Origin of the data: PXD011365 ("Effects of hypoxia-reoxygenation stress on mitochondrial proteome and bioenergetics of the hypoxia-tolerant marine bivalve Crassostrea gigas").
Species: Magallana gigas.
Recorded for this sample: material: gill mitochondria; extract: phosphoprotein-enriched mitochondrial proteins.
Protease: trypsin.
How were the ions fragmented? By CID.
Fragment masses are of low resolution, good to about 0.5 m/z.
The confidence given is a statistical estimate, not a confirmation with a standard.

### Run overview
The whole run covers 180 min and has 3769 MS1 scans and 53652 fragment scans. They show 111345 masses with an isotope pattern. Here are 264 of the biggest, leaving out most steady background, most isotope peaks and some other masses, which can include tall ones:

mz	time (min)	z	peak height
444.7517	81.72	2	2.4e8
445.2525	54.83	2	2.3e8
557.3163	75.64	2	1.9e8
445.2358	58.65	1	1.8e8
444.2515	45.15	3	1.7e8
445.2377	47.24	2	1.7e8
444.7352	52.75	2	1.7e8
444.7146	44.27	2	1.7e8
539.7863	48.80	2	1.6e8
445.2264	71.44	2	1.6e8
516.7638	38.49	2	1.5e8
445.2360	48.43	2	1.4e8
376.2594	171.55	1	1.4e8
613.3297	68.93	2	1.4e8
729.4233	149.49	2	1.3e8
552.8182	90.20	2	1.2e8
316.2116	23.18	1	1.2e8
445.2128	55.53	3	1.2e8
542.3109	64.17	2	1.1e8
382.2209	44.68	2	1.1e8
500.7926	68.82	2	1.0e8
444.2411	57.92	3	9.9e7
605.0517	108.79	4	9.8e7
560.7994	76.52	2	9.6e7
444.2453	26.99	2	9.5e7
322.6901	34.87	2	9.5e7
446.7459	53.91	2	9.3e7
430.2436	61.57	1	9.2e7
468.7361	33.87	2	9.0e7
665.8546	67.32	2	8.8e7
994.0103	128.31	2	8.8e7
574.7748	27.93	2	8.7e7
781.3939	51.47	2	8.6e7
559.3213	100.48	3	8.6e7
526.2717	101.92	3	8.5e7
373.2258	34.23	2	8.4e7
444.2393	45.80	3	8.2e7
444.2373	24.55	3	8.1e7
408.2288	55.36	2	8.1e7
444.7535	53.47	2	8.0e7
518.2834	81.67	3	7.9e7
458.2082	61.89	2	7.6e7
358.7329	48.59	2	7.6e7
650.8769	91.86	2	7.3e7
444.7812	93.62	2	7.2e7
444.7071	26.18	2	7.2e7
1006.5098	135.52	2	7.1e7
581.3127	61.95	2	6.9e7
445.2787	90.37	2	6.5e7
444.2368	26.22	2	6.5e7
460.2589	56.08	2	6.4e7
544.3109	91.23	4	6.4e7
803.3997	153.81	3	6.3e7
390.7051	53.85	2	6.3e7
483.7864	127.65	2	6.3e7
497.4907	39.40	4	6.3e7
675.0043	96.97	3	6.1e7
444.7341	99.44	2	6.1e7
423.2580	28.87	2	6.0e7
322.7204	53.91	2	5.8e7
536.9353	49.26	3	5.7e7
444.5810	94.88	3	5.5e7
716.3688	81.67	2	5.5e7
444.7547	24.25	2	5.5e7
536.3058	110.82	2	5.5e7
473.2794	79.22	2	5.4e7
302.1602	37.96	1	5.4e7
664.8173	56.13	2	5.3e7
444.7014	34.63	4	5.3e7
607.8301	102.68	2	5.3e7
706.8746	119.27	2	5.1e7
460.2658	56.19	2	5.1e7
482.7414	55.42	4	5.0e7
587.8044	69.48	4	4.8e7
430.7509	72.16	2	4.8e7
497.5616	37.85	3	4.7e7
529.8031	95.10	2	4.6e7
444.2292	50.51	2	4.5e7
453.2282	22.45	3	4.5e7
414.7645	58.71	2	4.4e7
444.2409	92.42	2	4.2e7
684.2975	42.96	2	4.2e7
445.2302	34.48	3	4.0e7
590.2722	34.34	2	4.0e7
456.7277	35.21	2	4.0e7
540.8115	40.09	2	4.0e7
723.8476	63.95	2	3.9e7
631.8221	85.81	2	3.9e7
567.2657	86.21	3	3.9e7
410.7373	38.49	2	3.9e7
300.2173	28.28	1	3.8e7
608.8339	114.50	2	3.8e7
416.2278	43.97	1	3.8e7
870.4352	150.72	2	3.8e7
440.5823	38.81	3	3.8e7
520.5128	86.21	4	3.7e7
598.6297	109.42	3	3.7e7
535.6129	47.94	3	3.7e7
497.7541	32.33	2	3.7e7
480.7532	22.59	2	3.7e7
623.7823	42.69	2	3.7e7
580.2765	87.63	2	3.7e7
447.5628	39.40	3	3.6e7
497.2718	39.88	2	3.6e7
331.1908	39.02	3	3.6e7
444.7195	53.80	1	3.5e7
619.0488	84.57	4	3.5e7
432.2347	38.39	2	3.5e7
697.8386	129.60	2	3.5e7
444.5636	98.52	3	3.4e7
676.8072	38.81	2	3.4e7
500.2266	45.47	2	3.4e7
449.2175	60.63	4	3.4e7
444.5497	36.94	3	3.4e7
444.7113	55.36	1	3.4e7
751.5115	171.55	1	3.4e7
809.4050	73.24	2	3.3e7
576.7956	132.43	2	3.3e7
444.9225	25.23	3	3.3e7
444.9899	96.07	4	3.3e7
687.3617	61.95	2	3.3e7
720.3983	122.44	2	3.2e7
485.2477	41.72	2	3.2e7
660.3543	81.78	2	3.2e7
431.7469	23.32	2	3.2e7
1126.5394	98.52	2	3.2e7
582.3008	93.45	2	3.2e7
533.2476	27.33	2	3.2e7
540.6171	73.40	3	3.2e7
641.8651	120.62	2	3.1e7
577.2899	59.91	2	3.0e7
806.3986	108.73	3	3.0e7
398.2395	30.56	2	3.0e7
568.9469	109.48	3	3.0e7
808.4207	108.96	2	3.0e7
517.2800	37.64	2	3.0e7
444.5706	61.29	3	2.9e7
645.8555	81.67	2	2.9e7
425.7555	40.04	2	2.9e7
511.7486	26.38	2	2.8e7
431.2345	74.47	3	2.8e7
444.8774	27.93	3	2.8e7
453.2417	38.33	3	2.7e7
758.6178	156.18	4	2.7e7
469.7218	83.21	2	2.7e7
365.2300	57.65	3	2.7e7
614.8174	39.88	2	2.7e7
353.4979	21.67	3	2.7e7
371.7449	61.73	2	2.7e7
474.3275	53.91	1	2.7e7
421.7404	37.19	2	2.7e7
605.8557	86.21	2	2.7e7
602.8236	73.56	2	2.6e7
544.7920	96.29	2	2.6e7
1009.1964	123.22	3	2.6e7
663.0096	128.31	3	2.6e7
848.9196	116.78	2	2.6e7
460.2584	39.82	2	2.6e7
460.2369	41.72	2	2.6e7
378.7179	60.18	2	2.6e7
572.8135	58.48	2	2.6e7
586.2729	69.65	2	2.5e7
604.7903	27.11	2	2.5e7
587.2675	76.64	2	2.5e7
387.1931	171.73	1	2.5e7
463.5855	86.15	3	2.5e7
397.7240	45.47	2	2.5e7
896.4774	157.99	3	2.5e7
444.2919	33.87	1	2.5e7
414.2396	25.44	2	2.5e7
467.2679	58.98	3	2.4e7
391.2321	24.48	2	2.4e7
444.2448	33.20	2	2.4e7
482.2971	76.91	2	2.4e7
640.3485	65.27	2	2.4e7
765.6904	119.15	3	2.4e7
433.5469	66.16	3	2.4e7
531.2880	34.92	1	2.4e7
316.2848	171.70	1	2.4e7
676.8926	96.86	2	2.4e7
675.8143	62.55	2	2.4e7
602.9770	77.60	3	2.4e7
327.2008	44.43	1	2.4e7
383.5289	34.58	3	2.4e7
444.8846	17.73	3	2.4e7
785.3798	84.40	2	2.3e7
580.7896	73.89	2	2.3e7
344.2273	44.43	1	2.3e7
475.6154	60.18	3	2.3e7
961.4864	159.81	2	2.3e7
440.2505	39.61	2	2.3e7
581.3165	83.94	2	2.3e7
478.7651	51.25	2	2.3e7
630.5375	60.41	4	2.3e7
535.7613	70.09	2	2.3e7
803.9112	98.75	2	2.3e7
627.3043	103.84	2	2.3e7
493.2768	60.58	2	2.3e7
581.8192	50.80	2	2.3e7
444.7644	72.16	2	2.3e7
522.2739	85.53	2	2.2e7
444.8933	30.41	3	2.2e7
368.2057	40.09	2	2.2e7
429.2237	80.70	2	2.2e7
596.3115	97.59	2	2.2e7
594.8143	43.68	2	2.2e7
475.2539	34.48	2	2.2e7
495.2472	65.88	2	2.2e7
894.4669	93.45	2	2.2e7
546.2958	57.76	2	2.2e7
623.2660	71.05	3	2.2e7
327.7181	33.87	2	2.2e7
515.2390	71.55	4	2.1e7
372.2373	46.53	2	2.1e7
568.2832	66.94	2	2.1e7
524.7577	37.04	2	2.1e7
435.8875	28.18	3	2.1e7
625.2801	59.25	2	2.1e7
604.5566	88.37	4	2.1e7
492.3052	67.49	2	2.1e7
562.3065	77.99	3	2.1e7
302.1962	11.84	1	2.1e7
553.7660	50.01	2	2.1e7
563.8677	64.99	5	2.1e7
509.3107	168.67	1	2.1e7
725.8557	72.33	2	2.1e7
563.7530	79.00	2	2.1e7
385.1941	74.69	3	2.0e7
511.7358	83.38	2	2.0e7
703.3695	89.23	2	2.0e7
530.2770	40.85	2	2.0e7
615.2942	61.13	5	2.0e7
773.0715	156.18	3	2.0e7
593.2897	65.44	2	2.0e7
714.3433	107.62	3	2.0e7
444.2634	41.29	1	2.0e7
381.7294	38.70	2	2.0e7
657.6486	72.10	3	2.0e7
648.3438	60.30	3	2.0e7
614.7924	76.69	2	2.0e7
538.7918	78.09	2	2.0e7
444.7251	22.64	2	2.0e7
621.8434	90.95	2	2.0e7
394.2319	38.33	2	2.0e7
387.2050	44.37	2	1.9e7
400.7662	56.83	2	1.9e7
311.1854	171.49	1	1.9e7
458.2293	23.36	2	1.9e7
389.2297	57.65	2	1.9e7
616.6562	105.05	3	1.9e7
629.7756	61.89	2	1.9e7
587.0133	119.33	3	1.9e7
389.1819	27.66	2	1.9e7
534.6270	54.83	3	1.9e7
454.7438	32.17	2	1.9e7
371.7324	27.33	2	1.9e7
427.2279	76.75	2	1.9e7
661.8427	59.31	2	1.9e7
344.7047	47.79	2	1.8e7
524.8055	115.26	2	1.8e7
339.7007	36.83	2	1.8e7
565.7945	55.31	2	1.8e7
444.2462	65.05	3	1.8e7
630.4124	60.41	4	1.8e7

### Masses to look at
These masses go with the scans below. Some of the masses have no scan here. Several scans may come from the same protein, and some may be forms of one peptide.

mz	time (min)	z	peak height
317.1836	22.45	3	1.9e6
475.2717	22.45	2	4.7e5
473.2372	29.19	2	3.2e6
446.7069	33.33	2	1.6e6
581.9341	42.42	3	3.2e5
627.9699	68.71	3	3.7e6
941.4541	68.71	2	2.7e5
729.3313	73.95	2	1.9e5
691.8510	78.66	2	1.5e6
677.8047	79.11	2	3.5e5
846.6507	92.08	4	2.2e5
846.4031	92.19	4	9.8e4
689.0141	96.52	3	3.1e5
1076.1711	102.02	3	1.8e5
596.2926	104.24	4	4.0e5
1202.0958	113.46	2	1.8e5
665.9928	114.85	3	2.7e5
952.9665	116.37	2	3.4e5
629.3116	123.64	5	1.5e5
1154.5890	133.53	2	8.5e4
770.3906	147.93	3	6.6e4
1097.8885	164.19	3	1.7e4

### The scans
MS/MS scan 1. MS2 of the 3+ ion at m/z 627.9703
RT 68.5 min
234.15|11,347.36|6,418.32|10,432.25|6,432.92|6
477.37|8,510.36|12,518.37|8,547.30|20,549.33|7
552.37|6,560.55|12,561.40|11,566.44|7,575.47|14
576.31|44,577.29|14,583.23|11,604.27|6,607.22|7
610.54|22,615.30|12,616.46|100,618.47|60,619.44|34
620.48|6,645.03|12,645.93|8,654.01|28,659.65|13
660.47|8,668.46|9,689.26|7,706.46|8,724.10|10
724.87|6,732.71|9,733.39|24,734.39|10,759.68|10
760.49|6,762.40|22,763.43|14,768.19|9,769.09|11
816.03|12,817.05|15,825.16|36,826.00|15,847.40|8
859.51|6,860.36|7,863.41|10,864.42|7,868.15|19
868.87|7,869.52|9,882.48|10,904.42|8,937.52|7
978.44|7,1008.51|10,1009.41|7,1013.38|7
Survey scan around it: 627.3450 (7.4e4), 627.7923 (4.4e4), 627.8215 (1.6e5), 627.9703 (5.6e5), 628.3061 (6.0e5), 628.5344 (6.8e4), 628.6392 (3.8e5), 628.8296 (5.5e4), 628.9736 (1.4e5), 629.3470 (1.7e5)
Putative peptide: KGQYVWTDGNDAEALSK 0.99
Explained peaks:
  234.15 y2 +SK
  347.36 y3 +L
  418.32 y4 +A
  547.30 y5 +E
  618.47 y6 +A
  733.39 y7 +D
  847.40 y8 +N
  904.42 y9 +G
  510.36 y10^2+ +D
  654.01 y12^2+ +WT
  477.37 b4
  576.31 b5 +V
  762.40 b6 +W
  863.41 b7 +T
  432.25 b7^2+
  978.44 b8 +D
  518.37 b9^2+ +G
  575.47 b10^2+ +N
  668.46 b12^2+ +DA
  732.71 b13^2+ +E
  825.16 b15^2+ +AL
  816.03 b15-H2O^2+
  859.51 b16-H2O^2+
  577.29 b5 13C
  734.39 y7 13C
  864.42 b7 13C

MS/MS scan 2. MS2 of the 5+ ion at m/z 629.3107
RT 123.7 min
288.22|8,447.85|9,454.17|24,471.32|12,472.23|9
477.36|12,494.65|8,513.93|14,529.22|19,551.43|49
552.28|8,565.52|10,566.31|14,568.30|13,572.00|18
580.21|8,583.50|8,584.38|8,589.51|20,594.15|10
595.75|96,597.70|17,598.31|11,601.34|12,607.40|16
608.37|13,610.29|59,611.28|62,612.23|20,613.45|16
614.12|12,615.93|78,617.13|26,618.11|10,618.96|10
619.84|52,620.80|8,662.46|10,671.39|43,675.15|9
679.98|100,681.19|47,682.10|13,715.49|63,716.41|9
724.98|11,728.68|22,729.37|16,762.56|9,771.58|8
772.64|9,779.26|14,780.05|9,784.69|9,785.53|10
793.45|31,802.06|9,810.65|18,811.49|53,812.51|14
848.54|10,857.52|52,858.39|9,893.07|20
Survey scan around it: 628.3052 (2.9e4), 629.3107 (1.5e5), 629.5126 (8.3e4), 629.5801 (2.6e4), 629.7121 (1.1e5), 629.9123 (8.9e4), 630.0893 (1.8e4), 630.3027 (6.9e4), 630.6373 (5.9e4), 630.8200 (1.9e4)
Putative peptide: AHTLEEEKQQFDEQAQELNETIKDLR 0.99
Explained peaks:
  288.22 y2 +LR
  494.65 y8^2+
  551.43 y9^2+ +L
  615.93 y10^2+ +E
  679.98 y11^2+ +Q
  715.49 y12^2+ +A
  671.39 b11^2+
  793.45 b13^2+ +DE
  857.52 b14^2+ +Q
  595.75 b15^3+ +A

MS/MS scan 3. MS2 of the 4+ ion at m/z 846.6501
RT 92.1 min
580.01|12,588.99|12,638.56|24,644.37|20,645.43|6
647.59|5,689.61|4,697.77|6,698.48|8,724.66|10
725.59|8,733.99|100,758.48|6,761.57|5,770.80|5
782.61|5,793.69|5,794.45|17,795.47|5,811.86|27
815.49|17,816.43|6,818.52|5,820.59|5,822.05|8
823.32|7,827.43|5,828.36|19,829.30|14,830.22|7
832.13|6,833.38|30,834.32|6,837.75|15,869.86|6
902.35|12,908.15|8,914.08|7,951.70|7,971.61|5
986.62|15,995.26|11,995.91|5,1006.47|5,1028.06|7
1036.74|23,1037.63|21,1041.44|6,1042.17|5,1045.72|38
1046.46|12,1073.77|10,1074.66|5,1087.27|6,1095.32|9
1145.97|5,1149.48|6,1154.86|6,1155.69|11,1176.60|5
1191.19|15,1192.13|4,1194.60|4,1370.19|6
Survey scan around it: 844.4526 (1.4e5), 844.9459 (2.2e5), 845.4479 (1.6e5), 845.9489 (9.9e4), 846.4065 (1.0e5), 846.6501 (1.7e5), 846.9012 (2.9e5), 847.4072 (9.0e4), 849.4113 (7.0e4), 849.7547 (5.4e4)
Putative peptide: RFVIYDPDSTVTSDDSHPLYATSGNPTANNK with an M+1 precursor 0.98
Explained peaks:
  644.37 y6
  758.48 y7 +N
  815.49 y8 +G
  951.70 y18^2+
  995.26 y19^2+ +S
  1045.72 y20^2+ +T
  1095.32 y21^2+ +V
  794.45 b6
  1006.47 b8 +PD
  1194.60 b10 +ST
  1073.77 b19^2+
  1370.19 b25^2+
  1036.74 y20-H2O^2+
  1176.60 b10-H2O
  724.66 y14^2+ or y21-H2O^3+
  902.35 y9 or y26^3+
  645.43 y6 13C
  795.47 b6 13C
  816.43 y8 13C

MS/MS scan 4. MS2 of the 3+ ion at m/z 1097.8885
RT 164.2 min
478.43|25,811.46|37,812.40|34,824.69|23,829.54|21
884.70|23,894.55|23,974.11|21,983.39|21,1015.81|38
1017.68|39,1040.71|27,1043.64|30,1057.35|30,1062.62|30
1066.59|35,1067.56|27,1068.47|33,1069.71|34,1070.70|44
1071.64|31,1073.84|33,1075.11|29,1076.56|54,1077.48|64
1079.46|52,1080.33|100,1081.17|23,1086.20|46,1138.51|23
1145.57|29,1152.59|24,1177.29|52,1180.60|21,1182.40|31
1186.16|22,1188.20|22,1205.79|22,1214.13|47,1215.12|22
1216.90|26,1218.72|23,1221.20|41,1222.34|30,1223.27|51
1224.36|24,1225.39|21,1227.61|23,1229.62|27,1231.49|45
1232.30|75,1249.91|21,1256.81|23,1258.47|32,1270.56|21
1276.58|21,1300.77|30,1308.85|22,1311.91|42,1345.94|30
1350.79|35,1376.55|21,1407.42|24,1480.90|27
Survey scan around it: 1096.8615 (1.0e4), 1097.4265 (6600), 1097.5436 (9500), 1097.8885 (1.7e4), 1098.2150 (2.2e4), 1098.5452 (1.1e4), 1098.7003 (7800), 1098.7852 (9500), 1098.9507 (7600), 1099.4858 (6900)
Putative peptide: EVNTGTNLPAQIEIYSTNSNQYDFLFIAK with an M+1 precursor 0.45 or EVNTGTNLPAQIEIYSTN[Deamidated]SNQYDFLFIAK 0.05
Explained peaks (first sequence):
  478.43 y4
  1258.47 y10
  824.69 y14^2+
  1231.49 y21^2+
  829.54 b8
  1073.84 b20^2+
  1350.79 b24^2+
  1407.42 b25^2+ +L
  1138.51 b21^2+ or y19-H2O^2+
  1480.90 b26^2+ or b14

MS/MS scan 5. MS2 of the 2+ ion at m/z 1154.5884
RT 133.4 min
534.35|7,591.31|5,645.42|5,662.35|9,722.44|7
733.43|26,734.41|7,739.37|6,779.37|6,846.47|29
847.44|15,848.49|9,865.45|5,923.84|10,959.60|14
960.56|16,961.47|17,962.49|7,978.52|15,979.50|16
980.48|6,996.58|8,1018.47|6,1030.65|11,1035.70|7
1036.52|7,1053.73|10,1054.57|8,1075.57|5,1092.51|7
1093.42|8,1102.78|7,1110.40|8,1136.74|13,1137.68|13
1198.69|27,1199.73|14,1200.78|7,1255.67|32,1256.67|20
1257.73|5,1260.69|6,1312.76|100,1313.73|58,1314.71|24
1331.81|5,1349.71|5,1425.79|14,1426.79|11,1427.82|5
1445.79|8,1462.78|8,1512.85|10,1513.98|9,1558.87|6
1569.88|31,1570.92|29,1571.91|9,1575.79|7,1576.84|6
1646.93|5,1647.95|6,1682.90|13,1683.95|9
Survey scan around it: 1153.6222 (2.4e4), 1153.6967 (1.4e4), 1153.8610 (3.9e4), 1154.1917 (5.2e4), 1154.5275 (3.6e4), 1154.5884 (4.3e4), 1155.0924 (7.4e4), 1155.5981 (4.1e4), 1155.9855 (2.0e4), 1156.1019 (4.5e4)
Putative peptide: SNGGFYLGSIGGPAAILAQNC[Carbamidomethyl]IK 0.99
Explained peaks:
  534.35 y4
  662.35 y5 +Q
  733.43 y6 +A
  846.47 y7 +L
  959.60 y8 +I
  1030.65 y9 +A
  1198.69 y11 +PA
  1255.67 y12 +G
  1312.76 y13 +G
  1425.79 y14 +I
  1512.85 y15 +S
  1569.88 y16 +G
  1682.90 y17 +L
  923.84 y18^2+ +Y
  739.37 b7
  996.58 b10 +GSI
  1110.40 b12 +GG
  1349.71 b15 +PAA
  1462.78 b16 +I
  1575.79 b17 +L
  1646.93 b18 +A
  645.42 y5-NH3
  722.44 b7-NH3
  779.37 b8-NH3
  865.45 b9-H2O
  978.52 b10-H2O
  979.50 b10-NH3
  1036.52 b11-NH3
  1092.51 b12-H2O
  1093.42 b12-NH3
  1260.69 b14-H2O
  1331.81 b15-H2O
  1445.79 b16-NH3
  1558.87 b17-NH3
  734.41 y6 13C
  847.44 y7 13C
  980.48 b10-NH3 13C
  1199.73 y11 13C
  1256.67 y12 13C
  1313.73 y13 13C
  1426.79 y14 13C
  1513.98 y15 13C
  1570.92 y16 13C
  1576.84 b17 13C
  1647.95 b18 13C
  1683.95 y17 13C

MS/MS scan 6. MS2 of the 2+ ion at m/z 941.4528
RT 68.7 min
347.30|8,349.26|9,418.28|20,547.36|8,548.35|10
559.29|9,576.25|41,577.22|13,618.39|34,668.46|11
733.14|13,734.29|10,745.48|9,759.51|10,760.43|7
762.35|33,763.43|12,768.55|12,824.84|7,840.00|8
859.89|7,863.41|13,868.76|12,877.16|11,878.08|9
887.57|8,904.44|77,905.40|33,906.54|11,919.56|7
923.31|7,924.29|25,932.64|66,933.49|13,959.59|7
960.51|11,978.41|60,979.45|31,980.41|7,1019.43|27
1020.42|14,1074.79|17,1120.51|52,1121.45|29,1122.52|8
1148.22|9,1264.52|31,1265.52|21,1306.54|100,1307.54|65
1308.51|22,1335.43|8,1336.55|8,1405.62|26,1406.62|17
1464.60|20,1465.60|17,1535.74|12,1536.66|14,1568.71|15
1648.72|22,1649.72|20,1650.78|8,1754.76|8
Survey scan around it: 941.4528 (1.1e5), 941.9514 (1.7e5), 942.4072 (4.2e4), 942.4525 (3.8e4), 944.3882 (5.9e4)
The same neutral mass as scan 1, at another charge and at about the same time. The peaks in common include scan 1's b8, b12^2+, b15^2+, y3, y4, y5, y6 and y9.
Putative peptide: KGQYVWTDGNDAEALSK 0.99
Explained peaks:
  347.30 y3 +LSK
  418.28 y4 +A
  547.36 y5 +E
  618.39 y6 +A
  904.44 y9 +GND
  1019.43 y10 +D
  1120.51 y11 +T
  1306.54 y12 +W
  1405.62 y13 +V
  1568.71 y14 +Y
  576.25 b5
  762.35 b6 +W
  863.41 b7 +T
  978.41 b8 +D
  1264.52 b11 +GND
  1335.43 b12 +A
  668.46 b12^2+
  1464.60 b13 +E
  1535.74 b14 +A
  768.55 b14^2+
  1648.72 b15 +L
  824.84 b15^2+
  840.00 y15-H2O^2+
  559.29 b5-NH3
  960.51 b8-H2O
  548.35 a5
  932.64 prec-H2O^2+
  577.22 b5 13C
  763.43 b6 13C
  905.40 y9 13C
  979.45 b8 13C
  1020.42 y10 13C
  1121.45 y11 13C
  1265.52 b11 13C
  1307.54 y12 13C
  1336.55 b12 13C
  1406.62 y13 13C
  1465.60 b13 13C
  1536.66 b14 13C
  1649.72 b15 13C

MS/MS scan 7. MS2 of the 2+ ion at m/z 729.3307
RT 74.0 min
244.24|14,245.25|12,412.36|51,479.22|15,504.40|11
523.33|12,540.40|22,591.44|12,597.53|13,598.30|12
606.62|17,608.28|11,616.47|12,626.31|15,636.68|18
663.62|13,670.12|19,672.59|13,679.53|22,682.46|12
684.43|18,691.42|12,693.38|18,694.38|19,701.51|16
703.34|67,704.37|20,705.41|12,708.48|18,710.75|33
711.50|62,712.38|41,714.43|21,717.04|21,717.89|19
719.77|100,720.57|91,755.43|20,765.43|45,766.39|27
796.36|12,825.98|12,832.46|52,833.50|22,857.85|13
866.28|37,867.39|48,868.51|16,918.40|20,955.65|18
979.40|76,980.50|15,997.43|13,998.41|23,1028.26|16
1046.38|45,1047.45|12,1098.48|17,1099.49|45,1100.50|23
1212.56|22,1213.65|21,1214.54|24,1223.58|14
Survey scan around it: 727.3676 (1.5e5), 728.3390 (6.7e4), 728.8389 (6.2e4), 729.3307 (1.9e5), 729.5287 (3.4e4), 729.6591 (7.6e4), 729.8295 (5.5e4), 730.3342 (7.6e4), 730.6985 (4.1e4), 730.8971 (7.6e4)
Putative peptide: FSDEFEYQPAPK 0.99
Explained peaks:
  244.24 y2 +PK
  412.36 y4 +PA
  540.40 y5 +Q
  703.34 y6 +Y
  832.46 y7 +E
  979.40 y8 +F
  1223.58 y10 +DE
  479.22 b4
  626.31 b5 +F
  755.43 b6 +E
  918.40 b7 +Y
  1046.38 b8 +Q
  1214.54 b10 +PA
  523.33 y5-NH3
  608.28 b5-H2O
  704.37 y6 13C
  833.50 y7 13C
  980.50 y8 13C
  1047.45 b8 13C

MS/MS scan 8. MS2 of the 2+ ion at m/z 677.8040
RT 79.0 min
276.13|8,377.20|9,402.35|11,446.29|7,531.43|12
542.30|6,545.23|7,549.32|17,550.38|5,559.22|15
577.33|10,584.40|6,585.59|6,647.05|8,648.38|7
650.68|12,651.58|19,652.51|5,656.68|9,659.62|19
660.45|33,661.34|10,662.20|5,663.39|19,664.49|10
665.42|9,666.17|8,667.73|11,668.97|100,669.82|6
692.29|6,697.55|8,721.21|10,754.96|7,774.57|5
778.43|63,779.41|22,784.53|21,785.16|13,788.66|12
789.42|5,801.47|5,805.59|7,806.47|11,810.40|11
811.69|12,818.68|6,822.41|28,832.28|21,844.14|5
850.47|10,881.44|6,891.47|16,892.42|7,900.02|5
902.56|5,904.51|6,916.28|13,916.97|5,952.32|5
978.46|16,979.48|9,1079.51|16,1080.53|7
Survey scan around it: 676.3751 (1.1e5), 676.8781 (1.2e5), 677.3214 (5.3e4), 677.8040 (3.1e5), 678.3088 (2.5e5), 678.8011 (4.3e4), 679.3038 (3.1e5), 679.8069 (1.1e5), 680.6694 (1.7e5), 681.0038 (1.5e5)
Putative peptide: C[Carbamidomethyl]DTSIDNFNIR 0.99
Explained peaks:
  402.35 y3 +NIR
  549.32 y4 +F
  663.39 y5 +N
  778.43 y6 +D
  891.47 y7 +I
  978.46 y8 +S
  1079.51 y9 +T
  276.13 b2 +C[Carbamidomethyl]D
  377.20 b3 +T
  577.33 b5 +SI
  692.29 b6 +D
  559.22 b5-H2O
  668.97 prec-H2O^2+
  550.38 y4 13C
  664.49 y5 13C
  779.41 y6 13C
  892.42 y7 13C
  979.48 y8 13C
  1080.53 y9 13C

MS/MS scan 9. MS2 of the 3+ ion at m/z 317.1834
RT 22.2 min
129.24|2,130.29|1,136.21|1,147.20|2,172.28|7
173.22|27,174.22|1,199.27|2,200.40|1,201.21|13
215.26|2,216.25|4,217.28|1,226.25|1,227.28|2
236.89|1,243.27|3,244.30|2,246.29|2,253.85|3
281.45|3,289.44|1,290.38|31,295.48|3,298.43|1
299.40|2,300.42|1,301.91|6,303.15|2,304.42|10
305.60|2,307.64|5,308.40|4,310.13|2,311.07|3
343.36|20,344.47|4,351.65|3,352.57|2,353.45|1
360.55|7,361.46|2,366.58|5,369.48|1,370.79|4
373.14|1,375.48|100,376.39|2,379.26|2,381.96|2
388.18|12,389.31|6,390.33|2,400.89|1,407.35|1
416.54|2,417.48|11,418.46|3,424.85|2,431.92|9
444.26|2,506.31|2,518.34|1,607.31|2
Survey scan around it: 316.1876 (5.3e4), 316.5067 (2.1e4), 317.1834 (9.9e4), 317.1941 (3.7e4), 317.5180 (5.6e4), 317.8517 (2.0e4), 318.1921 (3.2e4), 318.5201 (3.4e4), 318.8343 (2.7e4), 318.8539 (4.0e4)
Putative peptide: SLDKYPVK 0.95
Explained peaks:
  147.20 y1 +K
  343.36 y3 +PV
  253.85 y4^2+ +Y
  375.48 y6^2+ +DK
  431.92 y7^2+ +L
  201.21 b2 +SL
  304.42 b5^2+ +DKY
  173.22 a2

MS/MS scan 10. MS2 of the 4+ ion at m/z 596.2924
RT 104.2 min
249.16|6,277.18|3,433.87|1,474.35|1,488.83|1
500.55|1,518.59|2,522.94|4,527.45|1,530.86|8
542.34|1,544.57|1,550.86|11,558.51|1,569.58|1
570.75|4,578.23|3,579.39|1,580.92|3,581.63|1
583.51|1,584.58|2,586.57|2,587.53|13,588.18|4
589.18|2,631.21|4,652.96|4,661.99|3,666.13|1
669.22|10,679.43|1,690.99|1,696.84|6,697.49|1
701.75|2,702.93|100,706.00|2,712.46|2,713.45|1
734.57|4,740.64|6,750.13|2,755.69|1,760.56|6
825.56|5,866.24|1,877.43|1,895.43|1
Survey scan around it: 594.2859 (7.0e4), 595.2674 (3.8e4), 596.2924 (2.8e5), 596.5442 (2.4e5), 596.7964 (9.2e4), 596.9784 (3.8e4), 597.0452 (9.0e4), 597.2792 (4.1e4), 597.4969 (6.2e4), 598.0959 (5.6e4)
Putative peptide: YLTNLKPETFDGHYNDIWR 0.99
Explained peaks:
  825.56 y13^2+
  550.86 y13^3+
  669.22 y16^3+ +NLK
  702.93 y17^3+ +T
  740.64 y18^3+ +L
  277.18 b2 +YL
  249.16 a2
  530.86 b9^2+ or y8^2+

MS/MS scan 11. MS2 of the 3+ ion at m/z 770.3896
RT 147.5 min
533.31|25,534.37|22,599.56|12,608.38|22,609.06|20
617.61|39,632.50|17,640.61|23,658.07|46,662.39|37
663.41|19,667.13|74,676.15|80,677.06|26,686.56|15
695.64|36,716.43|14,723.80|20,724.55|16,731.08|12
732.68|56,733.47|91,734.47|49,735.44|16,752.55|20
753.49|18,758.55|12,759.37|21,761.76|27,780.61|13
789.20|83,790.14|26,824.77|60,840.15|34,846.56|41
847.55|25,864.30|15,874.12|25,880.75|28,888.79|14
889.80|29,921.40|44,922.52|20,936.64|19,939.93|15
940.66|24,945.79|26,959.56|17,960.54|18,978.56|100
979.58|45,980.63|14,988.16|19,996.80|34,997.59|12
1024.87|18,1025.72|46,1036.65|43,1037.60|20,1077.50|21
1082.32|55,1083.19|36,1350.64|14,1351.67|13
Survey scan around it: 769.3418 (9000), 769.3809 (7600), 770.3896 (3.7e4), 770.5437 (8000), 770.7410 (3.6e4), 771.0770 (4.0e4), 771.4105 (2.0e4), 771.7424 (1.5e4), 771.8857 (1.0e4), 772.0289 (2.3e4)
Against scan 5, this peptide measures about 0.98 Da heavier. The peaks in common include scan 5's y5, y6, y7 and y8.
Putative peptide: SN[Deamidated]GGFYLGSIGGPAAILAQNC[Carbamidomethyl]IK 0.70
Explained peaks:
  662.39 y5
  733.47 y6 +A
  846.56 y7 +L
  959.56 y8 +I
  640.61 b14^2+
  1350.64 b15 +A
  676.15 b15^2+
  732.68 b16^2+ +I
  789.20 b17^2+ +L
  824.77 b18^2+ +A
  888.79 b19^2+ +Q
  945.79 b20^2+ +N
  1082.32 b22^2+ +C[Carbamidomethyl]I
  716.43 y6-NH3
  667.13 b15-H2O^2+
  936.64 b20-H2O^2+
  1025.72 y20^2+ or b21^2+
  663.41 y5 13C
  734.47 y6 13C
  847.55 y7 13C
  1351.67 b15 13C

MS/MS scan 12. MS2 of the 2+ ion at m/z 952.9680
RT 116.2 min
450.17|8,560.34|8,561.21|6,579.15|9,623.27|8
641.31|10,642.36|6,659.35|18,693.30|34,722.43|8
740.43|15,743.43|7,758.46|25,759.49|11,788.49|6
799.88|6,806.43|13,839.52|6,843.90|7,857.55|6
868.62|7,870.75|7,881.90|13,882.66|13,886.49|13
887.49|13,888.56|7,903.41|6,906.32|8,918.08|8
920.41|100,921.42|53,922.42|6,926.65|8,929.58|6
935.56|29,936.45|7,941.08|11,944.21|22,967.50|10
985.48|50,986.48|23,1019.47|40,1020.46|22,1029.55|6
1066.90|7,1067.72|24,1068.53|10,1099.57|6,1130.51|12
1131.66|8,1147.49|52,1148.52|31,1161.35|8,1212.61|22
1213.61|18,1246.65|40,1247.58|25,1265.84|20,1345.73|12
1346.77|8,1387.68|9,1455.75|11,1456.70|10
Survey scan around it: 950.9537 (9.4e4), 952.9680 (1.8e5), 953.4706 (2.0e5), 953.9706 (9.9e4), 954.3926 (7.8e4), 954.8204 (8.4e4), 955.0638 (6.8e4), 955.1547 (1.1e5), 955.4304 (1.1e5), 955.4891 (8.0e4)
Putative peptide: unknown

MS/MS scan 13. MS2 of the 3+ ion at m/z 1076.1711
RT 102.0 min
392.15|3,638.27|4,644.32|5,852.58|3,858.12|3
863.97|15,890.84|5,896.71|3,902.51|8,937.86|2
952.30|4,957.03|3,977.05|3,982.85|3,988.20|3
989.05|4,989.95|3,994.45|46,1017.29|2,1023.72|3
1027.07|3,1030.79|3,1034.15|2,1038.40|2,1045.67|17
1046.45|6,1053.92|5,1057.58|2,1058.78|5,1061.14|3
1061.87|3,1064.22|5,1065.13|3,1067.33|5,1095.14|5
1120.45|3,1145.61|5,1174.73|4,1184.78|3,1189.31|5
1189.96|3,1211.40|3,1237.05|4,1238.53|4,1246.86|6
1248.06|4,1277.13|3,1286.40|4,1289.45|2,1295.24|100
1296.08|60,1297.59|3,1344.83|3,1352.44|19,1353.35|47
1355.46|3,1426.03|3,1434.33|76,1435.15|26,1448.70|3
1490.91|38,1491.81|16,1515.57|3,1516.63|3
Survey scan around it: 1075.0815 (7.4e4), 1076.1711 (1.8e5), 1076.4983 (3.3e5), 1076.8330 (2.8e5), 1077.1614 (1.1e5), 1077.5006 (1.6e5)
Putative peptide: FVIYDPDSTVTSDDSHPLYATSGNPTANNK 0.90
Explained peaks:
  644.32 y6
  902.51 y9 +SGN
  1045.67 y20^2+
  1095.14 y21^2+ +V
  1145.61 y22^2+ +T
  1189.31 y23^2+ +S
  1295.24 y25^2+ +PD
  863.97 y25^3+
  1352.44 y26^2+ +D
  1434.33 y27^2+ +Y
  1490.91 y28^2+ +I
  994.45 y28^3+
  638.27 b5
  1038.40 b9
  1238.53 b11 +VT

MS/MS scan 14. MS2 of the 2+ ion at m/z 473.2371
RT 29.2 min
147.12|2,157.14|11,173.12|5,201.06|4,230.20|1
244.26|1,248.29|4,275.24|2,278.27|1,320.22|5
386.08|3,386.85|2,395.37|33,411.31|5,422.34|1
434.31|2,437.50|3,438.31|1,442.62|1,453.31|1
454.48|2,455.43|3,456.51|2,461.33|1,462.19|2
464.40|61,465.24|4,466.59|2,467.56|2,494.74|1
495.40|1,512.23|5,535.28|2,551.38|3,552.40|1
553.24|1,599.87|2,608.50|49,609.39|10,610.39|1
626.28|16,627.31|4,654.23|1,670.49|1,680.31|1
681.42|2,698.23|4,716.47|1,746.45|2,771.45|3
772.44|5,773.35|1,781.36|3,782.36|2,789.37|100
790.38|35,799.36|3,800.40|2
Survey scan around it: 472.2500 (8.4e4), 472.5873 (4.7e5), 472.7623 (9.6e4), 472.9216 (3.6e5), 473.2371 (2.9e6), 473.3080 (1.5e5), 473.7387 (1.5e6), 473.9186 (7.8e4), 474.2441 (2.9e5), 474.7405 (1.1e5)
Putative peptide: GVYNTYTK 0.99
Explained peaks:
  147.12 y1 +K
  248.29 y2 +T
  411.31 y3 +Y
  512.23 y4 +T
  626.28 y5 +N
  789.37 y6 +Y
  395.37 y6^2+
  157.14 b2 +GV
  320.22 b3 +Y
  434.31 b4 +N
  698.23 b6 +TY
  799.36 b7 +T
  772.44 y6-NH3
  781.36 b7-H2O
  464.40 prec-H2O^2+
  627.31 y5 13C
  773.35 y6-NH3 13C
  790.38 y6 13C

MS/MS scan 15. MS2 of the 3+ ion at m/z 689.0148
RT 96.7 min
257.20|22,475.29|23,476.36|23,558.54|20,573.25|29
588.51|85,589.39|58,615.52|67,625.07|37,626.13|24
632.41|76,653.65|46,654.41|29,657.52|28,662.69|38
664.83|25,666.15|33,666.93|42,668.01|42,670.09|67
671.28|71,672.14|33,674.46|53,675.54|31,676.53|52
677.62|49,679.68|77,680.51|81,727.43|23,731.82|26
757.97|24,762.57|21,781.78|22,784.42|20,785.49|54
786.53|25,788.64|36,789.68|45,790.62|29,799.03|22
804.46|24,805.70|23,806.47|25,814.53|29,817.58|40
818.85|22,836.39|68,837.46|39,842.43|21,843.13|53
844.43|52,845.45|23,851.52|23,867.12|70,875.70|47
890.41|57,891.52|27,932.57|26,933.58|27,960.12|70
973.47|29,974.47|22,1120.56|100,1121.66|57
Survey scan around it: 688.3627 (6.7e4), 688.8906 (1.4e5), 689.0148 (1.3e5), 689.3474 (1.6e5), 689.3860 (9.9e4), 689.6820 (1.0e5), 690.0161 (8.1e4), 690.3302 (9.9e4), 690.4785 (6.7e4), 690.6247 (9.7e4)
Putative peptide: KVEQLEYPELGM[Oxidation]EAVWK 0.99
Explained peaks:
  632.41 y5
  836.39 y7 +GM[Oxidation]
  475.29 y8^2+ +L
  588.51 y10^2+ +PE
  670.09 y11^2+ +Y
  727.43 b6
  890.41 b7 +Y
  615.52 b10^2+ +PEL
  817.58 b14^2+
  867.12 b15^2+ +V
  960.12 b16^2+ +W
  781.78 b13^2+ or y13-H2O^2+
  837.46 y7 13C
  891.52 b7 13C

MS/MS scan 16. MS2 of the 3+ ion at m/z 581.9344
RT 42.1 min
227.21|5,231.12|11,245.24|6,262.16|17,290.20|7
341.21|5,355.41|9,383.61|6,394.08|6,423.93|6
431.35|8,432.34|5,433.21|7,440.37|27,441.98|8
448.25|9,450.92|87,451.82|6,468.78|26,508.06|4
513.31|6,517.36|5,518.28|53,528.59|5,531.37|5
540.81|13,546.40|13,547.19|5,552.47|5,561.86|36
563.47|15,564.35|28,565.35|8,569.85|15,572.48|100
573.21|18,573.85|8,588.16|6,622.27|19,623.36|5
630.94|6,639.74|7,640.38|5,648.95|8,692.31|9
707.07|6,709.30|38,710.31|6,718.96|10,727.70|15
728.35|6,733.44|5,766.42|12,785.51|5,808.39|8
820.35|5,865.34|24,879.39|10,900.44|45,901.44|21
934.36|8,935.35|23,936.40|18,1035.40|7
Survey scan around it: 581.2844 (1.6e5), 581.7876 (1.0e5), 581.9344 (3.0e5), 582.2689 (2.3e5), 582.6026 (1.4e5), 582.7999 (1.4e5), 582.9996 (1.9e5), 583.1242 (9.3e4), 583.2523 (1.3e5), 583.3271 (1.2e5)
Putative peptide: HGASC[Carbamidomethyl]PVGIGVSC[Propionamide]SADR 0.90
Explained peaks:
  290.20 y2 +DR
  448.25 y4 +SA
  622.27 y5 +C[Propionamide]
  808.39 y7 +VS
  865.34 y8 +G
  433.21 y8^2+
  513.31 b5
  383.61 b8^2+ +PVG
  879.39 b9 +I
  440.37 b9^2+
  468.78 b10^2+ +G
  561.86 b12^2+ +VS
  648.95 b13^2+ +C[Propionamide]
  727.70 b15^2+ +SA
  785.51 b16^2+ +D
  639.74 b13-H2O^2+
  718.96 b15-H2O^2+
  355.41 b7^2+ or y6^2+
  518.28 y10^2+ or b11^2+
  709.30 y6 or b7
  766.42 b8 or y15-H2O^2+
  623.36 y5 13C

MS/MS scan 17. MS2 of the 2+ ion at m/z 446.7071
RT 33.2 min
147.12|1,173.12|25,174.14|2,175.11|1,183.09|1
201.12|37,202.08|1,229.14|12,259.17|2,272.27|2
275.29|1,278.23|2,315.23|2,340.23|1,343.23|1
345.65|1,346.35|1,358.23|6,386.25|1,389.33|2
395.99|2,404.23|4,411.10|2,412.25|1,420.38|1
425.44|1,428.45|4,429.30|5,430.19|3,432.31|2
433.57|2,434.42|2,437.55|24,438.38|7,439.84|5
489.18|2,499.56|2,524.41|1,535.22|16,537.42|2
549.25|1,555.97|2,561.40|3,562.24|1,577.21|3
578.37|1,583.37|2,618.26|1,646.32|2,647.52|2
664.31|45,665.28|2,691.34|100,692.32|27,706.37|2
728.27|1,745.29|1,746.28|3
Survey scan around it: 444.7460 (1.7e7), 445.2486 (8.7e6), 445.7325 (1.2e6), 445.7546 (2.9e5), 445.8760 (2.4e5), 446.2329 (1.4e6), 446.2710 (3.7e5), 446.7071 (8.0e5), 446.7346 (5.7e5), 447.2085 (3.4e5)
Putative peptide: DLEMEQK 0.99
Explained peaks:
  404.23 y3 +EQK
  535.22 y4 +M
  664.31 y5 +E
  229.14 b2 +DL
  358.23 b3 +E
  746.28 b6 +MEQ
  201.12 a2
  437.55 prec-H2O^2+
  665.28 y5 13C

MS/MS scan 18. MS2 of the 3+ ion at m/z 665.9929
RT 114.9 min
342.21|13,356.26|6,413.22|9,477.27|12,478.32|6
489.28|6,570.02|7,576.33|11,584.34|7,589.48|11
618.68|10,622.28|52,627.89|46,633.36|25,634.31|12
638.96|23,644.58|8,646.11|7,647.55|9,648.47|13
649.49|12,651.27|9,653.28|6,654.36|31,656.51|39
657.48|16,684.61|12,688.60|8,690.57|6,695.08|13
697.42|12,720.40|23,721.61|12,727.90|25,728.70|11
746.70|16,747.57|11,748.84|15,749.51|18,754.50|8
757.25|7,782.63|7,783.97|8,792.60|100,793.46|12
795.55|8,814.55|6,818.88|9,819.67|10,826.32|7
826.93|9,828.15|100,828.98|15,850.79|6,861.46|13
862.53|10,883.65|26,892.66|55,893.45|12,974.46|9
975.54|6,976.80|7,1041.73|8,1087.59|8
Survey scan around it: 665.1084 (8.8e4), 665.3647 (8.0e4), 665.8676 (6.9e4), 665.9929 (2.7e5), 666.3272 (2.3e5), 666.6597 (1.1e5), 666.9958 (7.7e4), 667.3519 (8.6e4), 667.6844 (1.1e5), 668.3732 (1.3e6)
Putative peptide: DPEASENDRYVALEFLK 0.99
Explained peaks:
  720.40 y6
  570.02 y9^2+ +RYV
  684.61 y11^2+ +ND
  748.84 y12^2+ +E
  792.60 y13^2+ +S
  828.15 y14^2+ +A
  892.66 y15^2+ +E
  342.21 b3 +DPE
  413.22 b4 +A
  589.48 b10^2+
  638.96 b11^2+ +V
  795.55 b14^2+ +ALE

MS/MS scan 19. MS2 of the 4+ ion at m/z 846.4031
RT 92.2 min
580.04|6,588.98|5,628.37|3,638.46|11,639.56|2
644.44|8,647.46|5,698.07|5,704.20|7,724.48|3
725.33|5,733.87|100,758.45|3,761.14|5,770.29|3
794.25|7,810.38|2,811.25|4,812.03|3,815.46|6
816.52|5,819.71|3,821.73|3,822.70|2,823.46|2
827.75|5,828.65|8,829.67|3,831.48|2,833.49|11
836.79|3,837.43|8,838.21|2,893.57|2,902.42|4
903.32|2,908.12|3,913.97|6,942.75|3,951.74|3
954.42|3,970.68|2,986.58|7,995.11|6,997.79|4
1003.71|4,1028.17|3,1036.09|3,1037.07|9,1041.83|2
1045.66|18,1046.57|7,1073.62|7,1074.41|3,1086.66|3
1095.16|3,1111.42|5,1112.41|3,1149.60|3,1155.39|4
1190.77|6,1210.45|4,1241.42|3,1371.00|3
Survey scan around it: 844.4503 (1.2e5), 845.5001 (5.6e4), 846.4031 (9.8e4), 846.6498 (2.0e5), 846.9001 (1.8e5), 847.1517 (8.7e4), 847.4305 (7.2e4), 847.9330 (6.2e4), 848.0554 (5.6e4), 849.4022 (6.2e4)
Compared with scan 13, this peptide measures about 156.09 Da heavier. The peaks in common include scan 13's y6, y20^2+ and y21^2+.
Putative peptide: RFVIYDPDSTVTSDDSHPLYATSGNPTANNK 0.99
Explained peaks:
  644.44 y6
  758.45 y7 +N
  815.46 y8 +G
  995.11 y19^2+
  1045.66 y20^2+ +T
  1095.16 y21^2+ +V
  638.46 b11-H2O^2+

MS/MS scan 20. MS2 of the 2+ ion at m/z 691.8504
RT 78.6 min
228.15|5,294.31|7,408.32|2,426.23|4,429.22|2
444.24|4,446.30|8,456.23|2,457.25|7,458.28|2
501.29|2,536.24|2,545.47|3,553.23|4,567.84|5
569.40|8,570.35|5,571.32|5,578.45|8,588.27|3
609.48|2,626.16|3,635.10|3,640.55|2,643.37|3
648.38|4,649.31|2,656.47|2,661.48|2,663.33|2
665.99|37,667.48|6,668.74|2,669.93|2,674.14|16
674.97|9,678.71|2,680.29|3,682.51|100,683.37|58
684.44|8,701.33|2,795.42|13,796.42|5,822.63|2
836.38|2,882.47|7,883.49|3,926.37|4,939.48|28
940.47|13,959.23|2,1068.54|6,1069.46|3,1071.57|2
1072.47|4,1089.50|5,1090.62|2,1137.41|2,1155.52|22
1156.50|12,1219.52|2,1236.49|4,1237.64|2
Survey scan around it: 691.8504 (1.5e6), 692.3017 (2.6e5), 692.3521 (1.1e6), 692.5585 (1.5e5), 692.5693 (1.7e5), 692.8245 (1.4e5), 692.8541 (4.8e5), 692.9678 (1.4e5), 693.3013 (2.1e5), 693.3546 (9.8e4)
Putative peptide: LNSEGSLPQYFK 0.99
Explained peaks:
  294.31 y2 +FK
  457.25 y3 +Y
  795.42 y6 +LPQ
  882.47 y7 +S
  939.48 y8 +G
  1068.54 y9 +E
  1155.52 y10 +S
  578.45 y10^2+
  228.15 b2 +LN
  444.24 b4 +SE
  588.27 b6 +GS
  701.33 b7 +L
  926.37 b9 +PQ
  1089.50 b10 +Y
  1236.49 b11 +F
  426.23 b4-H2O
  571.32 b6-NH3
  1072.47 b10-NH3
  1219.52 b11-NH3
  458.28 y3 13C
  796.42 y6 13C
  883.49 y7 13C
  940.47 y8 13C
  1069.46 y9 13C
  1090.62 b10 13C
  1156.50 y10 13C
  1237.64 b11 13C

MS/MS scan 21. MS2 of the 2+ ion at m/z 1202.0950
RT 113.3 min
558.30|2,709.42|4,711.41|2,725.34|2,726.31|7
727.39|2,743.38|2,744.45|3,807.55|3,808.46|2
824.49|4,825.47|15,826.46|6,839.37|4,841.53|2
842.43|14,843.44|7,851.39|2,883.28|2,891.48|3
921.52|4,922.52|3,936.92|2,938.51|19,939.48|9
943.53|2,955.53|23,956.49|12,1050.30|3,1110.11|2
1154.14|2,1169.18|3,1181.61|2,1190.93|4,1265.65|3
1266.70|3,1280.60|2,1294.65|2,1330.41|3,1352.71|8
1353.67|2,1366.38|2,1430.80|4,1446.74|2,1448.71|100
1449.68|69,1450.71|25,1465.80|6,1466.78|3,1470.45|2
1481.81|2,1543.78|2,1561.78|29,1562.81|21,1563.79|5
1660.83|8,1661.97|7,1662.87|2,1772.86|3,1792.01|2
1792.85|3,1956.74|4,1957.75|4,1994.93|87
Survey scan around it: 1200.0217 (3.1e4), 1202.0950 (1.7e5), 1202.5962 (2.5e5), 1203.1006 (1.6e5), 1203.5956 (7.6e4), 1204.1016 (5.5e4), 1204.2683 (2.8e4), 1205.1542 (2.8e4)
Putative peptide: NANVAAAMVLPGC[Carbamidomethyl]QDTGTAIIMGK 0.90
Explained peaks:
  891.48 y9
  1294.65 y12 +C[Carbamidomethyl]QD
  1448.71 y14 +PG
  1561.78 y15 +L
  1660.83 y16 +V
  743.38 b8
  842.43 b9 +V
  955.53 b10 +L
  1430.80 y14-H2O
  1543.78 y15-H2O
  725.34 b8-H2O
  726.31 b8-NH3
  824.49 b9-H2O
  825.47 b9-NH3
  938.51 b10-NH3
  727.39 b8-NH3 13C
  826.46 b9-NH3 13C
  843.44 b9 13C
  939.48 b10-NH3 13C
  956.49 b10 13C
  1449.68 y14 13C
  1562.81 y15 13C
  1661.97 y16 13C

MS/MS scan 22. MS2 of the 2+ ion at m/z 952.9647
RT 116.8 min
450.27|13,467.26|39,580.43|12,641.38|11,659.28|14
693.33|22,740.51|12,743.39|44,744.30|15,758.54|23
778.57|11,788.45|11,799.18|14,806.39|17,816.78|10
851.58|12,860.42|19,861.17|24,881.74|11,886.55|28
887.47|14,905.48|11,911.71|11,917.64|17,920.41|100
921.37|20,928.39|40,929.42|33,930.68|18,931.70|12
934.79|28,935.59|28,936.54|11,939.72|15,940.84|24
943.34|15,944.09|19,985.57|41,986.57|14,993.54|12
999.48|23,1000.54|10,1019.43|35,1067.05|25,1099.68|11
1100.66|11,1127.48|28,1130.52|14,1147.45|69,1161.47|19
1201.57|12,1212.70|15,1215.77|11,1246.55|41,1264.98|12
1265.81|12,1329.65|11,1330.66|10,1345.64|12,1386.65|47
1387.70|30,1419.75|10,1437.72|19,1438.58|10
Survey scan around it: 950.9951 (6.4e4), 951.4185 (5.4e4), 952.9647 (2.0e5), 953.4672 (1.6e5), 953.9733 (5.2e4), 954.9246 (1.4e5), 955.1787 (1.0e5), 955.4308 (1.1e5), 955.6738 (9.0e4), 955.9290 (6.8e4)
Putative peptide: none found

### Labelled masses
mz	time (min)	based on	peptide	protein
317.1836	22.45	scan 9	SLDKYPVK	fumarate hydratase (A0A8W8K252)
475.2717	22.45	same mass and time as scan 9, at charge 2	SLDKYPVK	fumarate hydratase (A0A8W8K252)
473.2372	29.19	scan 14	GVYNTYTK	fumarate hydratase (A0A8W8K252)
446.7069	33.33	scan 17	DLEMEQK	fumarate hydratase (A0A8W8K252)
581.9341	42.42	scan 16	HGASC[Carbamidomethyl]PVGIGVSC[Propionamide]SADR	fumarate hydratase (A0A8W8K252)
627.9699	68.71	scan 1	KGQYVWTDGNDAEALSK	fumarate hydratase (A0A8W8K252)
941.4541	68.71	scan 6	KGQYVWTDGNDAEALSK	fumarate hydratase (A0A8W8K252)
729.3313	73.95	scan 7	FSDEFEYQPAPK	Arsenite methyltransferase (A0A8W8IIF7)
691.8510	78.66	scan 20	LNSEGSLPQYFK	fumarate hydratase (A0A8W8K252)
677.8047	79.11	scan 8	C[Carbamidomethyl]DTSIDNFNIR	a variant or close relative of Receptor protein-tyrosine kinase (A0A8W8M852)
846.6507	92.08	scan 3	RFVIYDPDSTVTSDDSHPLYATSGNPTANNK with an M+1 precursor	Receptor protein-tyrosine kinase (A0A8W8M852)
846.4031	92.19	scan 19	RFVIYDPDSTVTSDDSHPLYATSGNPTANNK	Receptor protein-tyrosine kinase (A0A8W8M852)
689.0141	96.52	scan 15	KVEQLEYPELGM[Oxidation]EAVWK	fumarate hydratase (A0A8W8K252)
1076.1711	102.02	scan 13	FVIYDPDSTVTSDDSHPLYATSGNPTANNK	Receptor protein-tyrosine kinase (A0A8W8M852)
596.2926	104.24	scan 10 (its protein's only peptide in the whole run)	YLTNLKPETFDGHYNDIWR	Uncharacterized protein (K1QV99) (rests on one peptide)
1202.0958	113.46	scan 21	NANVAAAMVLPGC[Carbamidomethyl]QDTGTAIIMGK	fumarate hydratase (A0A8W8K252)
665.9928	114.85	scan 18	DPEASENDRYVALEFLK	fumarate hydratase (A0A8W8K252)
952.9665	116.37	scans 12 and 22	unknown	-
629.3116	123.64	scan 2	AHTLEEEKQQFDEQAQELNETIKDLR	PH domain-containing protein (A0A8W8HS27)
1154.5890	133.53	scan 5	SNGGFYLGSIGGPAAILAQNC[Carbamidomethyl]IK	fumarate hydratase (A0A8W8K252)
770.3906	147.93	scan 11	SN[Deamidated]GGFYLGSIGGPAAILAQNC[Carbamidomethyl]IK (uncertain)	fumarate hydratase (A0A8W8K252), if the peptide is right
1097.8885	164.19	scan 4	EVNTGTNLPAQIEIYSTNSNQYDFLFIAK with an M+1 precursor (only a guess)	fumarate hydratase (A0A8W8K252), if the peptide is right

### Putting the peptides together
- Scans 1, 5, 6, 9, 14, 15, 16, 17, 18, 20 and 21: 10 peptides of fumarate hydratase (A0A8W8K252, Magallana gigas). These scans cover residues 103-168, 296-302, 333-349, 400-407, 431-442 and 503-542 of its 568 residues. Scans 4 and 11 may belong here too.
- Scans 3, 8, 13 and 19: 3 peptides of Receptor protein-tyrosine kinase (A0A8W8M852, Magallana gigas) or of its close relatives.